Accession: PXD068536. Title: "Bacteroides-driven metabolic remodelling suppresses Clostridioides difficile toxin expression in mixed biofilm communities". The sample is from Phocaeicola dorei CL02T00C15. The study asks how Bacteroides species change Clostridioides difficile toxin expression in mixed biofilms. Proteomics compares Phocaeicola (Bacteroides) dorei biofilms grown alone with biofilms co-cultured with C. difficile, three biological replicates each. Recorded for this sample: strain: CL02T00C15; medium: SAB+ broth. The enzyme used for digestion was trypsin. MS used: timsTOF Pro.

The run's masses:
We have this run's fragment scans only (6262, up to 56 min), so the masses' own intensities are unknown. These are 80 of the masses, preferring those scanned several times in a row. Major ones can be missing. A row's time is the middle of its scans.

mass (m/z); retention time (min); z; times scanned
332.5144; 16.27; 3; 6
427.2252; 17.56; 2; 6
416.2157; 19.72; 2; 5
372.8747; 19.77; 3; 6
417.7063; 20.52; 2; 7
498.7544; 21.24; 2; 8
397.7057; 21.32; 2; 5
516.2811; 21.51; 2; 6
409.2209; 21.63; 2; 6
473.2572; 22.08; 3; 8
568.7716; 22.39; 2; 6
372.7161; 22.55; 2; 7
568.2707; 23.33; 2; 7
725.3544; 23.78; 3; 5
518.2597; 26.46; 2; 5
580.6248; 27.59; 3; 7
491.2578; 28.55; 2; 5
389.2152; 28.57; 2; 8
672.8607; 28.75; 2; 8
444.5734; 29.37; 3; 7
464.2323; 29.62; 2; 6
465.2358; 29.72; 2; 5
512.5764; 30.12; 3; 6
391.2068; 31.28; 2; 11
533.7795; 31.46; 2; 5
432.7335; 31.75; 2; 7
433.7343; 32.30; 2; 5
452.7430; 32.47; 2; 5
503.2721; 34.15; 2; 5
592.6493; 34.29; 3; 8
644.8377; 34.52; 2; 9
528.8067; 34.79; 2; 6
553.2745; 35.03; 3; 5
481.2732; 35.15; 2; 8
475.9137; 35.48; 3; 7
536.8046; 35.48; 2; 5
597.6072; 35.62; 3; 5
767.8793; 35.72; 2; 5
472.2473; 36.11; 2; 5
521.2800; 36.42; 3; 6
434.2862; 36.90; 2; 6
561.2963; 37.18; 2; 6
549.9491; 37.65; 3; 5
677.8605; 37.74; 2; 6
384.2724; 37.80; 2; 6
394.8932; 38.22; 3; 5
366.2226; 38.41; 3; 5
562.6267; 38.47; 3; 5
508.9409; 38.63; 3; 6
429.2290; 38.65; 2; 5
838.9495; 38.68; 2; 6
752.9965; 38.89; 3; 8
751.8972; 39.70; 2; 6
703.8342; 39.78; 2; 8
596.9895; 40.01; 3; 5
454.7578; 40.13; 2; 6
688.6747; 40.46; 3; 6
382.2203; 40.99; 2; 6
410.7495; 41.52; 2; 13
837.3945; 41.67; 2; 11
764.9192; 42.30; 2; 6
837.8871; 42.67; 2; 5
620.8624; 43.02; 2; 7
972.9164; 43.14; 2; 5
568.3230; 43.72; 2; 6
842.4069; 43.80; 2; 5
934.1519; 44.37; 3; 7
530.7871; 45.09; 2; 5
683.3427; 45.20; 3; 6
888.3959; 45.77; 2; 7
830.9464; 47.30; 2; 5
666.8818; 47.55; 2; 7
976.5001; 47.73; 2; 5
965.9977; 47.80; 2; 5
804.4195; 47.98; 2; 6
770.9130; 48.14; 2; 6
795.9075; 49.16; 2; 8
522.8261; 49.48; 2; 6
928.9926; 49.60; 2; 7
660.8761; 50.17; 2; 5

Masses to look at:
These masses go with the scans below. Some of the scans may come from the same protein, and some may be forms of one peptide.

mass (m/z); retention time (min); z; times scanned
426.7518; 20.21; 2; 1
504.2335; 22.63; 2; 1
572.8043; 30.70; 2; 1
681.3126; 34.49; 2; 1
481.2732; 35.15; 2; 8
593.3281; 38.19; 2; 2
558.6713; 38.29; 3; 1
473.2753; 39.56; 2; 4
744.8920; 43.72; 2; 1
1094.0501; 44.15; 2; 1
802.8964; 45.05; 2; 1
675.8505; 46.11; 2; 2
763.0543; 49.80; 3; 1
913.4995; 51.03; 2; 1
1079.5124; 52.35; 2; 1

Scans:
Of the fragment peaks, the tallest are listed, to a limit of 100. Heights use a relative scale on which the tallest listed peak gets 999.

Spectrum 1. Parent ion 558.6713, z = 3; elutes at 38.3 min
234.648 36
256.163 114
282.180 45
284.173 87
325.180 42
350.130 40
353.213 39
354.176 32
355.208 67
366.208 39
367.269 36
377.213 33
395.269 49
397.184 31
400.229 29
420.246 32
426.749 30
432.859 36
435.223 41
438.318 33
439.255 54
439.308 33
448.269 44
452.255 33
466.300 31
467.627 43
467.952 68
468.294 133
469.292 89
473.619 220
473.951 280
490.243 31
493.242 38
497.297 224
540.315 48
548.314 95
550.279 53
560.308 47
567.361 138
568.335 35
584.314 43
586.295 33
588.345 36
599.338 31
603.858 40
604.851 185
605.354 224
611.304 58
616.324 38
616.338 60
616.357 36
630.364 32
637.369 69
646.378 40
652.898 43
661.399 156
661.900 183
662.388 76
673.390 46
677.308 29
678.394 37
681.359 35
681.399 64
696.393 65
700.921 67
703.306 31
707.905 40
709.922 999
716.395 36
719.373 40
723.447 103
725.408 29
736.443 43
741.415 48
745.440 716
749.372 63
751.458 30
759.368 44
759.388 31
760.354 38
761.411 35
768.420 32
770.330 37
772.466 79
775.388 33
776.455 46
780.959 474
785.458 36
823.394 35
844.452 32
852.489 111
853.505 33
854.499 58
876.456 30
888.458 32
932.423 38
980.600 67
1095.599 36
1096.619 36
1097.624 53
Rank 1: IAAPLLDKEGVVIAHK
Confidence: 0.99
From: Beta-lactamase (cfxA, A0A4R4GF13)
Peak assignments: 234.648: y4(2+) | 256.163: b3 | 282.180: internal-APL | 284.173: y2 | 353.213: b4 | 355.208: y3 | 426.749: y8(2+) | 439.255: internal-PLLD | 466.300: b5 | 468.294: y4 | 473.619: y13(3+) | 473.951: y13(3+) M+1 | 497.297: y14(3+) | 548.314: y10(2+) | 567.361: y5 | 603.858: b12(2+) | 604.851: y11(2+) | 605.354: y11(2+) M+1 | 661.399: y12(2+) | 661.900: y12(2+) M+1 | 696.393: internal-PLLDKE | 700.921: y13-H2O(2+) | 709.922: y13(2+) | 723.447: y7 | 736.443: y14-H2O(2+) | 745.440: y14(2+) | 780.959: y15(2+) | 852.489: y8 | 980.600: y9 | 1095.599: y10

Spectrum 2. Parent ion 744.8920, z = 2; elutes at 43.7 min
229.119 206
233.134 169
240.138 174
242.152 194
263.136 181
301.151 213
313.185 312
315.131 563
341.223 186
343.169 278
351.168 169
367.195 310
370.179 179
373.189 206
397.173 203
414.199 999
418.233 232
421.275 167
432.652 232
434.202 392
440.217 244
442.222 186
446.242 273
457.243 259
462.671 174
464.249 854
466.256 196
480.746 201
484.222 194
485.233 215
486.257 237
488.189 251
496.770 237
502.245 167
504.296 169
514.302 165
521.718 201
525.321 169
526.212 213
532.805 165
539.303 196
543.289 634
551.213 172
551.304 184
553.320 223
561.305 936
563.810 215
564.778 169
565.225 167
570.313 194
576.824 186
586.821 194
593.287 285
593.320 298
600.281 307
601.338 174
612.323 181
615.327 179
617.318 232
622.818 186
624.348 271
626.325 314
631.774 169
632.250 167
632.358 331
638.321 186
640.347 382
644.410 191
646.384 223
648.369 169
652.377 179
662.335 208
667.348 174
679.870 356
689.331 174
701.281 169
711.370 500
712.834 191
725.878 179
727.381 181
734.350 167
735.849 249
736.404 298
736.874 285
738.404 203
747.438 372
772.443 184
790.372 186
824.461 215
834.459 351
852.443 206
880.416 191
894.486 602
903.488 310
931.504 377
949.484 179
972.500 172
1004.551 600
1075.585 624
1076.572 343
Rank 1: ANEVATMQIIGDVK
Confidence: 0.99
From: ribose-phosphate diphosphokinase (FSA04_21625, A0A5C6KT24)
Peak assignments: 315.131: b3 | 397.173: b4-NH3 | 414.199: b4 | 418.233: y4 | 457.243: a5 | 485.233: b5 | 644.410: y6 | 772.443: y7 | 903.488: y8 | 1004.551: y9 | 1075.585: y10

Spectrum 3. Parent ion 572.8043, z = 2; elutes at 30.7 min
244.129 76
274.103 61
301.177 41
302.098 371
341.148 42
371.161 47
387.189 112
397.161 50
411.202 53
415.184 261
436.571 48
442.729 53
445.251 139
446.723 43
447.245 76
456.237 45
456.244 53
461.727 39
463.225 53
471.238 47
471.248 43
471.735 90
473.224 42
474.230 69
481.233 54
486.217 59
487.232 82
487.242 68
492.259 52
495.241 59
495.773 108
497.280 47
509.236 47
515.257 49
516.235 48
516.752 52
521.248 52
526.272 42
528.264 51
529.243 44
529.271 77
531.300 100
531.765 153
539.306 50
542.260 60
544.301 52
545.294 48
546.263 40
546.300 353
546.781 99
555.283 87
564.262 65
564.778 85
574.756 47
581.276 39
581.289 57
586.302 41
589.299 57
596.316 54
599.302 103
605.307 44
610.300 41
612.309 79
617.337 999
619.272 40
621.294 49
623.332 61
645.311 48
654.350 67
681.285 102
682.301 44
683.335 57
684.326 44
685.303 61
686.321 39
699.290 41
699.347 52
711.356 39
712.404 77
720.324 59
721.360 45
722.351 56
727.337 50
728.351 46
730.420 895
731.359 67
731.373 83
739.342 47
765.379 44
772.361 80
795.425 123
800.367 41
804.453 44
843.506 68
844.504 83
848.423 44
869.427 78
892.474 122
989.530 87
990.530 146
Rank 1: DGEIIATGVNR
Confidence: 0.99
From: Nucleoside deaminase (KSU80_14215, A0AB35C949)
Peak assignments: 274.103: a3 | 302.098: b3 | 387.189: a4 | 415.184: b4 | 445.251: y4 | 528.264: b5 | 529.271: y5-NH3 | 546.300: y5 | 581.289: b6-H2O | 599.302: b6 | 617.337: y6 | 712.404: y7-H2O | 730.420: y7 | 843.506: y8

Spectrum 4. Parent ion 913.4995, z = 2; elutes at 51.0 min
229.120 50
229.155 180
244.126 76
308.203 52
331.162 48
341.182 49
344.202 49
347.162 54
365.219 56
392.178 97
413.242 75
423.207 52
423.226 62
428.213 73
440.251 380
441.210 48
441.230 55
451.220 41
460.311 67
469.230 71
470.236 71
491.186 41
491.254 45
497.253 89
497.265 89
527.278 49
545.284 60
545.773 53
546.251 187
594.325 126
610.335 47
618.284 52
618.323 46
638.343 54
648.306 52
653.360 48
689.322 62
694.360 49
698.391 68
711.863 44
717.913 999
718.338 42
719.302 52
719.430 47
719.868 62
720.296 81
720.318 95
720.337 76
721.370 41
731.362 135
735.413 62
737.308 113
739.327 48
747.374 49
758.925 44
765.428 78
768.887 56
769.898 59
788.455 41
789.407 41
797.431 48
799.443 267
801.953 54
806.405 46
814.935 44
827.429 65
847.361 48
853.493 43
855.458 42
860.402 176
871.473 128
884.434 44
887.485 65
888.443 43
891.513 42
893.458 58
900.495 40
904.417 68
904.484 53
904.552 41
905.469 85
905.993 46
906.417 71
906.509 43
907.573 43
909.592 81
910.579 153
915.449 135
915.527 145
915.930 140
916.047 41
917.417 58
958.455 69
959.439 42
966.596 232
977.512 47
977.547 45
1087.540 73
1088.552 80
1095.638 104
Rank 1: DLYPELEGPGPVVIISK
Confidence: 0.90
From: Porin (DWW04_04325, A0A412ZID8)
Peak assignments: 229.120: b2 | 392.178: b3 | 460.311: y4 | 469.230: internal-PELE | 618.284: b5 | 717.913: y14(2+) | 731.362: b6 | 799.443: y15(2+) | 860.402: b7 | 904.484: p-H2O(2+) | 917.417: b8 | 966.596: y10 | 1095.638: y11

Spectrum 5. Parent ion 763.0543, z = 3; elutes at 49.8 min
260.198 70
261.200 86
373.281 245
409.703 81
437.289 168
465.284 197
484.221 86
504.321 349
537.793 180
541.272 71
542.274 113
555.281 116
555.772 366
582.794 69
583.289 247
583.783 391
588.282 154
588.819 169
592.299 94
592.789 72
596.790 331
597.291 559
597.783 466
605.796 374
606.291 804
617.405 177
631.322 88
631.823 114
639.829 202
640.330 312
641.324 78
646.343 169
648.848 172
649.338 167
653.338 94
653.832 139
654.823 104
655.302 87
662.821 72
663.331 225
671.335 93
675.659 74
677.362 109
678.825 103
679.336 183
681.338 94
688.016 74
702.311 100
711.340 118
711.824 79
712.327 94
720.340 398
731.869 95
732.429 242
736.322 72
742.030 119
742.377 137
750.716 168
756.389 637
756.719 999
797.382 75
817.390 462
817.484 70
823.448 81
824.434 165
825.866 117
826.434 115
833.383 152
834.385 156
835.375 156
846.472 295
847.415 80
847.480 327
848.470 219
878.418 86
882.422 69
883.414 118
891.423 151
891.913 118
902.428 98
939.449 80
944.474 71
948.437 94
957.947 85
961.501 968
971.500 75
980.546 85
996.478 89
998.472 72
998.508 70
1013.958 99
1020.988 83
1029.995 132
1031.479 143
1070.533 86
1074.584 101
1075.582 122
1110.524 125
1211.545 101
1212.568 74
Rank 1: KLVFSEIYM[Oxidation]NDLPEAVMDR at M+1
Confidence: 0.30
Next best: another sequence or form, 0.70
From: PepSY domain-containing protein (E1J06_09385, A0AAX2R431), if the peptide is right
Peak assignments: 678.825: b11(2+) | 720.340: y6 | 817.390: y7 | 817.484: b7 | 980.546: b8 | 1013.958: y17-H2O(2+)

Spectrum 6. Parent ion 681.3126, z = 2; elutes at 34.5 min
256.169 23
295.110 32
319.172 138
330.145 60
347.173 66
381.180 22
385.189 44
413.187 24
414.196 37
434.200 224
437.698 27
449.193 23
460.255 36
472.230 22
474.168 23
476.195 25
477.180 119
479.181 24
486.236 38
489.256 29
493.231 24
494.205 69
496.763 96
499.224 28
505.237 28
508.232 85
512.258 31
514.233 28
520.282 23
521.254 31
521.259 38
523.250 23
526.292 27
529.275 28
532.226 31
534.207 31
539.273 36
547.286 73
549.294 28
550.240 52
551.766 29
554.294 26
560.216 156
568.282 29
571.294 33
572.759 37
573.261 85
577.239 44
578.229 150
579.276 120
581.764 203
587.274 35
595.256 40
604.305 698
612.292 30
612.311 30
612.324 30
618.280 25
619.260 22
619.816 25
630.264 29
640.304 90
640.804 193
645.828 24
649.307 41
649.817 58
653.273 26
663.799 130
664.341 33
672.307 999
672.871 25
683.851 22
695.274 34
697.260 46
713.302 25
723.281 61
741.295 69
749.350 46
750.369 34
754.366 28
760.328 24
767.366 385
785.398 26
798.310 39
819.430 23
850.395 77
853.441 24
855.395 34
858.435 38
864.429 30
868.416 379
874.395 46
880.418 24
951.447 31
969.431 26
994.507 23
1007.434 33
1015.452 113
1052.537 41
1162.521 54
Rank 1: QAFM[Oxidation]TYGIDGSR
Confidence: 0.99
From: PepSY domain-containing protein (E1J06_09385, A0AAX2R431)
Peak assignments: 295.110: internal-FM[Oxidation] | 319.172: y3 | 330.145: b3-NH3 | 347.173: b3 | 434.200: y4 | 476.195: b4-H2O | 477.180: b4-NH3 | 494.205: b4 | 499.224: y9-H2O(2+) | 508.232: y9(2+) | 529.275: y5-H2O | 547.286: y5 | 572.759: y10-H2O(2+) | 577.239: b5-H2O | 578.229: b5-NH3 | 581.764: y10(2+) | 587.274: y6-NH3 | 595.256: b5 | 604.305: y6 | 672.307: p-H2O(2+) | 741.295: b6-NH3 | 749.350: y7-H2O | 767.366: y7 | 798.310: b7-NH3 | 864.429: b8-CH4SO | 868.416: y8 | 951.447: y9-CH4SO | 1015.452: y9 | 1162.521: y10

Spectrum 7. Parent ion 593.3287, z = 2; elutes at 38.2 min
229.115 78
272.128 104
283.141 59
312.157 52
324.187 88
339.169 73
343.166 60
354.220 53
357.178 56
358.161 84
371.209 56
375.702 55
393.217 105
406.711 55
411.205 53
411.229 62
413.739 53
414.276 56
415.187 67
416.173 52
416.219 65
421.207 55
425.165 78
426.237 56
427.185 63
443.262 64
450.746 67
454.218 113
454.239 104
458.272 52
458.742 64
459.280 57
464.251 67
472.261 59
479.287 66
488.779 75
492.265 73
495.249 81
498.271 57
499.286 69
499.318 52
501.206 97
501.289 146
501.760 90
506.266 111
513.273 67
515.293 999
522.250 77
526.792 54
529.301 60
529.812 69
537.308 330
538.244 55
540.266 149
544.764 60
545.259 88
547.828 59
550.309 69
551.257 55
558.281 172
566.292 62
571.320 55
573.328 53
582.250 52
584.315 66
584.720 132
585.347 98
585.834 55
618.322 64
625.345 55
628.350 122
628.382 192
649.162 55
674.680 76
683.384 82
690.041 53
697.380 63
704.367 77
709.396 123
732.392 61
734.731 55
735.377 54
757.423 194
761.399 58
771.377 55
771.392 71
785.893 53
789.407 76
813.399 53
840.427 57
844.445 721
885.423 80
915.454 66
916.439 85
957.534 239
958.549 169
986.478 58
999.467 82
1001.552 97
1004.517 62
Rank 1: EVLSELPSGVR
Confidence: 0.99
From: Pyridoxal phosphate homeostasis protein (GKD17_14575, A0A7L4SWY3)
Peak assignments: 229.115: b2 | 324.187: b3-H2O | 411.229: b4-H2O | 498.271: y5-NH3 | 515.293: y5 | 540.266: b5-H2O | 558.281: b5 | 584.315: p-H2O(2+) | 628.382: y6 | 757.423: y7 | 844.445: y8 | 957.534: y9

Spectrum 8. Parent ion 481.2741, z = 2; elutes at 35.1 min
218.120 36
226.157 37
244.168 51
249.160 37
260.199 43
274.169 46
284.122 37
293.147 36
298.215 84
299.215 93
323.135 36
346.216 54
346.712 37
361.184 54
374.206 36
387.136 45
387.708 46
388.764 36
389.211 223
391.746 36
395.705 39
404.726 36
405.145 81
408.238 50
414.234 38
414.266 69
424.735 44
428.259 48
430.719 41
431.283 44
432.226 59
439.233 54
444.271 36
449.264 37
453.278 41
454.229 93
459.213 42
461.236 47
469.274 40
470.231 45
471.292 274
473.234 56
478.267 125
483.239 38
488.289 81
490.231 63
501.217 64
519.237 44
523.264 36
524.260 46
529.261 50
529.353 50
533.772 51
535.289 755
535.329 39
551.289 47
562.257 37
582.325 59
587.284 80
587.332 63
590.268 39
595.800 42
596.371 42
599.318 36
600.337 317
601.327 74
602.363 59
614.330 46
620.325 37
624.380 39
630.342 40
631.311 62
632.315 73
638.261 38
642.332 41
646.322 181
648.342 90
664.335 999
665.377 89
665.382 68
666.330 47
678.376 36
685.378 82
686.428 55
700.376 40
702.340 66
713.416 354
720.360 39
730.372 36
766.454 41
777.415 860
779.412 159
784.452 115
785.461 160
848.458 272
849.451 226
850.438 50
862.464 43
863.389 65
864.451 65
Rank 1: LALEGAM[Oxidation]IK
Confidence: 0.99
From: PepSY domain-containing protein (E1J06_09385, A0AAX2R431)
Peak assignments: 260.199: y2 | 298.215: b3 | 389.211: y7(2+) | 405.145: internal-EGAM[Oxidation] | 424.735: y8(2+) | 461.236: y4-NH3 | 471.292: y5-CH4SO | 478.267: y4 | 535.289: y5 | 600.337: y6-CH4SO | 646.322: y6-H2O | 664.335: y6 | 702.340: b7 | 713.416: y7-CH4SO | 777.415: y7 | 784.452: y8-CH4SO | 848.458: y8

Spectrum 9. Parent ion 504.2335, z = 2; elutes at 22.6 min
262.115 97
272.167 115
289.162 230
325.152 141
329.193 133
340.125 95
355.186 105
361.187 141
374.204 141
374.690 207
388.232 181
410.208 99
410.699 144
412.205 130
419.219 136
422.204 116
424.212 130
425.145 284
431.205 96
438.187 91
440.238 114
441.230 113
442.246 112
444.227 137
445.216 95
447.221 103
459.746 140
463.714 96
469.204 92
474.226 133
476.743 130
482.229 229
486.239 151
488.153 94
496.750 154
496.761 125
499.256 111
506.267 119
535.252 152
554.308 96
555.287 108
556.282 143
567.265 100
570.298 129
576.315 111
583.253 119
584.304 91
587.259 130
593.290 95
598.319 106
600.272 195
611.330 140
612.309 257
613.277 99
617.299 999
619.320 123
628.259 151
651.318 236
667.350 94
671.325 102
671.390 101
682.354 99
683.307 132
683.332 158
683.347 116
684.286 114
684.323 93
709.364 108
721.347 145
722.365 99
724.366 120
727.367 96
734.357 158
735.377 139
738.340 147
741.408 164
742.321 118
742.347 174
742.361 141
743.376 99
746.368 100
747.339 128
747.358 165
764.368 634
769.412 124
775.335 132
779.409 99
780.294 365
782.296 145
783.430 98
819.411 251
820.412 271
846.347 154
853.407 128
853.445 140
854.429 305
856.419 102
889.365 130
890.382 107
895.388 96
Rank 1: ENFNDVNR
Confidence: 0.98
From: Porin (DWW04_04325, A0A412ZID8)
Peak assignments: 289.162: y2 | 388.232: y3 | 486.239: y4-NH3 | 600.272: y5-NH3 | 617.299: y5 | 746.368: y6-H2O | 747.339: y6-NH3 | 764.368: y6

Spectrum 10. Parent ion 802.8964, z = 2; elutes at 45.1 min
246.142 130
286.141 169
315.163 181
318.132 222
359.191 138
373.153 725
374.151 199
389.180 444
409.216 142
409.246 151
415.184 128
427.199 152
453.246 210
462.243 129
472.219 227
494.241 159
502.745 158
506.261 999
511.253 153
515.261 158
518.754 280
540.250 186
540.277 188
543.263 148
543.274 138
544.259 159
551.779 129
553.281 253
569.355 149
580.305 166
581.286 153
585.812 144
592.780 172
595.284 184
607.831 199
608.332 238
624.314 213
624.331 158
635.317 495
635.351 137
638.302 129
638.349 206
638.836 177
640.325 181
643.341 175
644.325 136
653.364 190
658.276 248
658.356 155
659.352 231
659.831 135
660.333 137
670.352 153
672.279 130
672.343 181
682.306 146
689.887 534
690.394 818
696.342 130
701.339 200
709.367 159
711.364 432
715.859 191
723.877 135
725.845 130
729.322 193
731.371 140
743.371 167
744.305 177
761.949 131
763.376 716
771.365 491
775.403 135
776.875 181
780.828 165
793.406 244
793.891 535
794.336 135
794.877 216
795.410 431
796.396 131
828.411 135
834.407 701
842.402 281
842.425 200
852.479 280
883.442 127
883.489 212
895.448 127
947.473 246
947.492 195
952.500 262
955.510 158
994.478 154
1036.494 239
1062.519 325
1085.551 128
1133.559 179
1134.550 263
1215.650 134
Rank 1: GWEVADIAQPEYAR
Confidence: 0.90
From: Valine--tRNA ligase (valS, A0A5C6LHJ0)
Peak assignments: 286.141: internal-VAD | 373.153: b3 | 409.216: y3 | 415.184: internal-EVAD | 472.219: b4 | 515.261: a5 | 543.263: b5 | 635.317: y5 | 658.276: b6 | 672.343: y12-H2O(2+) | 743.371: a7 | 763.376: y6 | 771.365: b7 | 793.891: p-H2O(2+) | 834.407: y7 | 842.402: b8 | 947.492: y8 | 1062.519: y9 | 1133.559: y10

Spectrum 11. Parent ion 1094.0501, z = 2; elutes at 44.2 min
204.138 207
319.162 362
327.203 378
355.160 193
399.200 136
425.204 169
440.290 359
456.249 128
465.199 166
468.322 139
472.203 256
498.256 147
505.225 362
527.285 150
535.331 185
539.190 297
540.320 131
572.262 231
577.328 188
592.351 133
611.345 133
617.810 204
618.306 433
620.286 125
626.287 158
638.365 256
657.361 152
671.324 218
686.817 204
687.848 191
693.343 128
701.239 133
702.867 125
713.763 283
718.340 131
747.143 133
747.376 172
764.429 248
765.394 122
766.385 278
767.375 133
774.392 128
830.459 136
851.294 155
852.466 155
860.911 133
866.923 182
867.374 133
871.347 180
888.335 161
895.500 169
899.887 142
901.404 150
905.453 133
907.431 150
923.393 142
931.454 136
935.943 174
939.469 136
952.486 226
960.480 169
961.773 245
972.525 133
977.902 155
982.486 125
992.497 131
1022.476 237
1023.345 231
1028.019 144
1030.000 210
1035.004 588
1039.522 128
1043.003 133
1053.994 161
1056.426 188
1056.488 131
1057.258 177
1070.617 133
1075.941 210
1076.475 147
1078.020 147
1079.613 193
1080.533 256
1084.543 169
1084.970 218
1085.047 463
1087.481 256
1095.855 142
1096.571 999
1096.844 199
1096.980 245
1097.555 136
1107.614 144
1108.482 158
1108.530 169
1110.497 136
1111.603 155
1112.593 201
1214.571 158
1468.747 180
Rank 1: INVLTSDAHEQTLFLGEDGK
Confidence: 0.90
From: PepSY domain-containing protein (E1J06_09385, A0AAX2R431)
Peak assignments: 204.138: y2 | 319.162: y3 | 327.203: b3 | 440.290: b4 | 505.225: y5 | 611.345: b6-NH3 | 618.306: y6 | 702.867: b13-H2O(2+) | 747.376: y7-H2O | 992.497: b18(2+) | 1080.533: b10 | 1085.047: p-H2O(2+)

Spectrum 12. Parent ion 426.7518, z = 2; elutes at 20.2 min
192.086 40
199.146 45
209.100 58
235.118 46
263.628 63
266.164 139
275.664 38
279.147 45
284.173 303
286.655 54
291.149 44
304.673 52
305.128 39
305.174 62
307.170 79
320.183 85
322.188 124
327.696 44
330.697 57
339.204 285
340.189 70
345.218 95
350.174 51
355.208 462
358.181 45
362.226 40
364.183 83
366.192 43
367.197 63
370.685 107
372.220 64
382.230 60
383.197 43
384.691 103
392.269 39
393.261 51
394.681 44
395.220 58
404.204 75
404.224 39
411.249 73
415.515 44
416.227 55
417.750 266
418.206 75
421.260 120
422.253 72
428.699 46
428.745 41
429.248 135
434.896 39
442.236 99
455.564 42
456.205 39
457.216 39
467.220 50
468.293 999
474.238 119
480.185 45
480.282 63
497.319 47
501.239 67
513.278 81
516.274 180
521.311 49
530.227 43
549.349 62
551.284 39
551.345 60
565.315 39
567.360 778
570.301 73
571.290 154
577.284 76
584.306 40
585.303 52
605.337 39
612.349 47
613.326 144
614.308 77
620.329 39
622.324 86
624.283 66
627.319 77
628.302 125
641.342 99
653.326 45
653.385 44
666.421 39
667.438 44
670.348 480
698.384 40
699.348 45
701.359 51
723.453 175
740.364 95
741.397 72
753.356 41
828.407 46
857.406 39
Against scan 1, this peptide measures about 821.50 Da lighter. Shared peaks include scan 1's y2, y3, y4, y5 and y7.
Rank 1: EGVVIAHK
Confidence: 0.99
From: Beta-lactamase (cfxA, A0A4R4GF13)
Peak assignments: 284.173: y2 | 322.188: internal-IAH | 355.208: y3 | 362.226: y7(2+) | 367.197: b4-H2O | 417.750: p-H2O(2+) | 468.293: y4 | 480.282: b5-H2O | 567.360: y5 | 666.421: y6 | 723.453: y7

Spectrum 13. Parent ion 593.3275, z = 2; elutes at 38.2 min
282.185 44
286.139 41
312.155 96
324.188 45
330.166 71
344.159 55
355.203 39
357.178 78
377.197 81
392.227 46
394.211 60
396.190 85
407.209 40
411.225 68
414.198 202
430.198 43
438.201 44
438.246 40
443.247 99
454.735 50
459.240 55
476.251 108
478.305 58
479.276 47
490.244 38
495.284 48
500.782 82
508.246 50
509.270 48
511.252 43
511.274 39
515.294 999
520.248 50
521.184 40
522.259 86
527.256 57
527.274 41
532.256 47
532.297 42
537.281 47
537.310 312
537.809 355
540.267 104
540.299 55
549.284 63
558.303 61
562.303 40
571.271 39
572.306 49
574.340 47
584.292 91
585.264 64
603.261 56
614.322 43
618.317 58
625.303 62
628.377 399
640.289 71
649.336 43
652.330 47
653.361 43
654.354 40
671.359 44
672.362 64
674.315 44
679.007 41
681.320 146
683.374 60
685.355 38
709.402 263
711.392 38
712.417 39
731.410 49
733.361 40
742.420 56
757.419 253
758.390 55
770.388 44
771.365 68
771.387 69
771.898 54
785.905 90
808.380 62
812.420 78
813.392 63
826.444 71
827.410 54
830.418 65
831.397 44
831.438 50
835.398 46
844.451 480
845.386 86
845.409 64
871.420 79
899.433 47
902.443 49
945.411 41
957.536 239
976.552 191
Same precursor as scan 7 and at about the same time. Shared peaks include that scan's y5, y6, y7, y8 and y9.
Rank 1: EVLSELPSGVR
Confidence: 0.99
From: Pyridoxal phosphate homeostasis protein (GKD17_14575, A0A7L4SWY3)
Peak assignments: 312.155: internal-LSE-H2O | 324.188: b3-H2O | 330.166: internal-LSE | 411.225: b4-H2O | 443.247: internal-LSEL | 479.276: y9(2+) | 515.294: y5 | 540.267: b5-H2O | 628.377: y6 | 671.359: b6 | 757.419: y7 | 826.444: y8-H2O | 844.451: y8 | 957.536: y9

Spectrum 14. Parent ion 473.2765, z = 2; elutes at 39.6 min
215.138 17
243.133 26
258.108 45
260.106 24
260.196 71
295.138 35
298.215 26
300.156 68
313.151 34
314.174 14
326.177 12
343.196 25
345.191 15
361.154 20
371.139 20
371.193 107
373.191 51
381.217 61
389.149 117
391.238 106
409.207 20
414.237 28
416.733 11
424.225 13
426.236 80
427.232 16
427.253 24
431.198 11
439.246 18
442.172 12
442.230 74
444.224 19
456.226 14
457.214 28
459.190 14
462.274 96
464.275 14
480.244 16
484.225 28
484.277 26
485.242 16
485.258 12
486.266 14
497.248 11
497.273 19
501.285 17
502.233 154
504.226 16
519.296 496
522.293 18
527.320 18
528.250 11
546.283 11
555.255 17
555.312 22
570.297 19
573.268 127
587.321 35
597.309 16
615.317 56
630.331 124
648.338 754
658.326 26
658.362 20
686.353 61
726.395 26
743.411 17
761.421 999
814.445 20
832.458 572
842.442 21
Against scan 8, the neutral mass is about 16.00 Da lighter. Recurring here: scan 8's b3 and y2. Shifted by that mass: scan 8's b7 to 686.353, y4 to 462.274, y5 to 519.296, y6 to 648.338, y7 to 761.421.
Rank 1: LALEGAMIK
Confidence: 0.99
From: PepSY domain-containing protein (E1J06_09385, A0AAX2R431)
Peak assignments: 215.138: internal-LE-CO | 243.133: internal-LE | 258.108: internal-EGA | 260.106: internal-GAM | 260.196: y2 | 298.215: b3 | 300.156: internal-LEG | 314.174: internal-ALE | 371.193: internal-ALEG | 373.191: internal-GAMI | 381.217: y7(2+) | 389.149: internal-EGAM | 391.238: y3 | 416.733: y8(2+) | 427.253: b4 | 462.274: y4 | 464.275: p-H2O(2+) | 484.277: b5 | 519.296: y5 | 527.320: a6 | 555.312: b6 | 630.331: y6-H2O | 648.338: y6 | 658.362: a7 | 686.353: b7 | 743.411: y7-H2O | 761.421: y7 | 814.445: y8-H2O | 832.458: y8

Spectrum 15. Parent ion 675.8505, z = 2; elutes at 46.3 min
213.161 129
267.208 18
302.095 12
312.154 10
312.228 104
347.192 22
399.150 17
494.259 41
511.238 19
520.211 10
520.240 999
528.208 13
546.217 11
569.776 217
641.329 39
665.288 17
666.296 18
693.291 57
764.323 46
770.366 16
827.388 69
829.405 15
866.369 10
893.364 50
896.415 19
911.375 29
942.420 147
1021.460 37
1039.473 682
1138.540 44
Rank 1: VLVPNGEFYANK
Confidence: 0.90
From: Ribosome-associated translation inhibitor RaiA (raiA, A0A5M5ZLH7)
Peak assignments: 213.161: b2 | 312.228: b3 | 511.238: y9-H2O(2+) | 520.240: y9(2+) | 569.776: y10(2+) | 942.420: y8 | 1021.460: y9-H2O | 1039.473: y9 | 1138.540: y10

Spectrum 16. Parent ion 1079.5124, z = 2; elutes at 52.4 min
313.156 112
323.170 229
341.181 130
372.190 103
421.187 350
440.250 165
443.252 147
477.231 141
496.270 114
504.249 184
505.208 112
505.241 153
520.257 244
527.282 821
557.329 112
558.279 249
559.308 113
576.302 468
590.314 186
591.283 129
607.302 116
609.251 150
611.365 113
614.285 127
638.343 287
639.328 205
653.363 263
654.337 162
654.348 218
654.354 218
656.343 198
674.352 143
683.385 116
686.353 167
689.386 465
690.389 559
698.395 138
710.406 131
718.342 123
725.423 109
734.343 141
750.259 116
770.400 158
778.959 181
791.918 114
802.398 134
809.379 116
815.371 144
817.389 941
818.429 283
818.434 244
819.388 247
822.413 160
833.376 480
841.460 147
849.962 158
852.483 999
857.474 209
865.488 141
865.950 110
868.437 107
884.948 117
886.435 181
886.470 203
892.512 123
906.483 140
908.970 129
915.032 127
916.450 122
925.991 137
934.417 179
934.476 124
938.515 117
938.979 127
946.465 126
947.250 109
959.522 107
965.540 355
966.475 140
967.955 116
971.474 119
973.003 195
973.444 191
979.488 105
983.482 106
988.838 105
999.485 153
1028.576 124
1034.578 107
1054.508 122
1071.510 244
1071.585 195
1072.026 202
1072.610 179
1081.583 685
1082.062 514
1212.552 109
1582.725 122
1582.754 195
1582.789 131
Rank 1: LVFSEIYM[Oxidation]NDLPEAVMDR
Confidence: 0.40
Next best: LVFSEIYMNDLP[Oxidation]EAVMDR, 0.35; LVFSEIYMNDLPEAVM[Oxidation]DR, 0.15
Localization is not certain.
From: PepSY domain-containing protein (E1J06_09385, A0AAX2R431)
Peak assignments, assuming the first: 421.187: y3 | 520.257: y4 | 576.302: b5 | 689.386: b6 | 817.389: y7 | 973.444: y16(2+) | 999.485: b8 | 1582.725: y13

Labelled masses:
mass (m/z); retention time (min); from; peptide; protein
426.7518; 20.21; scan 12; EGVVIAHK; cfxA
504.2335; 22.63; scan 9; ENFNDVNR; Porin (A0A412ZID8)
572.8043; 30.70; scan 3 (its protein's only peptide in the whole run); DGEIIATGVNR; Nucleoside deaminase (A0AB35C949) (rests on one peptide)
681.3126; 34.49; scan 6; QAFM[Oxidation]TYGIDGSR; PepSY domain-containing protein (A0AAX2R431)
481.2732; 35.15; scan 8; LALEGAM[Oxidation]IK; PepSY domain-containing protein (A0AAX2R431)
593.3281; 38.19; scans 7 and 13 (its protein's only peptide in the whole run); EVLSELPSGVR; Pyridoxal phosphate homeostasis protein (A0A7L4SWY3) (rests on one peptide)
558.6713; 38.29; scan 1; IAAPLLDKEGVVIAHK; cfxA
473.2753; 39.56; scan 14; LALEGAMIK; PepSY domain-containing protein (A0AAX2R431)
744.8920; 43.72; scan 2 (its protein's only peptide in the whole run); ANEVATMQIIGDVK; ribose-phosphate diphosphokinase (A0A5C6KT24) (rests on one peptide)
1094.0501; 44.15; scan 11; INVLTSDAHEQTLFLGEDGK; PepSY domain-containing protein (A0AAX2R431)
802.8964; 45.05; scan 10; GWEVADIAQPEYAR; valS
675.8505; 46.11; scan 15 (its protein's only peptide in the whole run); VLVPNGEFYANK; raiA (rests on one peptide)
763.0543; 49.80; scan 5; KLVFSEIYM[Oxidation]NDLPEAVMDR at M+1 (only a guess); PepSY domain-containing protein (A0AAX2R431), if the peptide is right
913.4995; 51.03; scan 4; DLYPELEGPGPVVIISK; Porin (A0A412ZID8)
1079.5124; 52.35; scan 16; LVFSEIYM[Oxidation]NDLPEAVMDR (site uncertain); PepSY domain-containing protein (A0AAX2R431)

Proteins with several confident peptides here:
- Scans 1 and 12: 2 peptides of Beta-lactamase (cfxA, A0A4R4GF13). These scans cover residues 239-254 of its 321 residues.
- Scans 4 and 9: 2 peptides of Porin (DWW04_04325, A0A412ZID8). These scans cover residues 27-43 and 409-416 of its 429 residues.
- Scans 6, 8, 11, 14 and 16: 4 peptides of PepSY domain-containing protein (E1J06_09385, A0AAX2R431). These scans cover residues 40-78 and 82-101 of its 104 residues. Scan 5 may belong here too.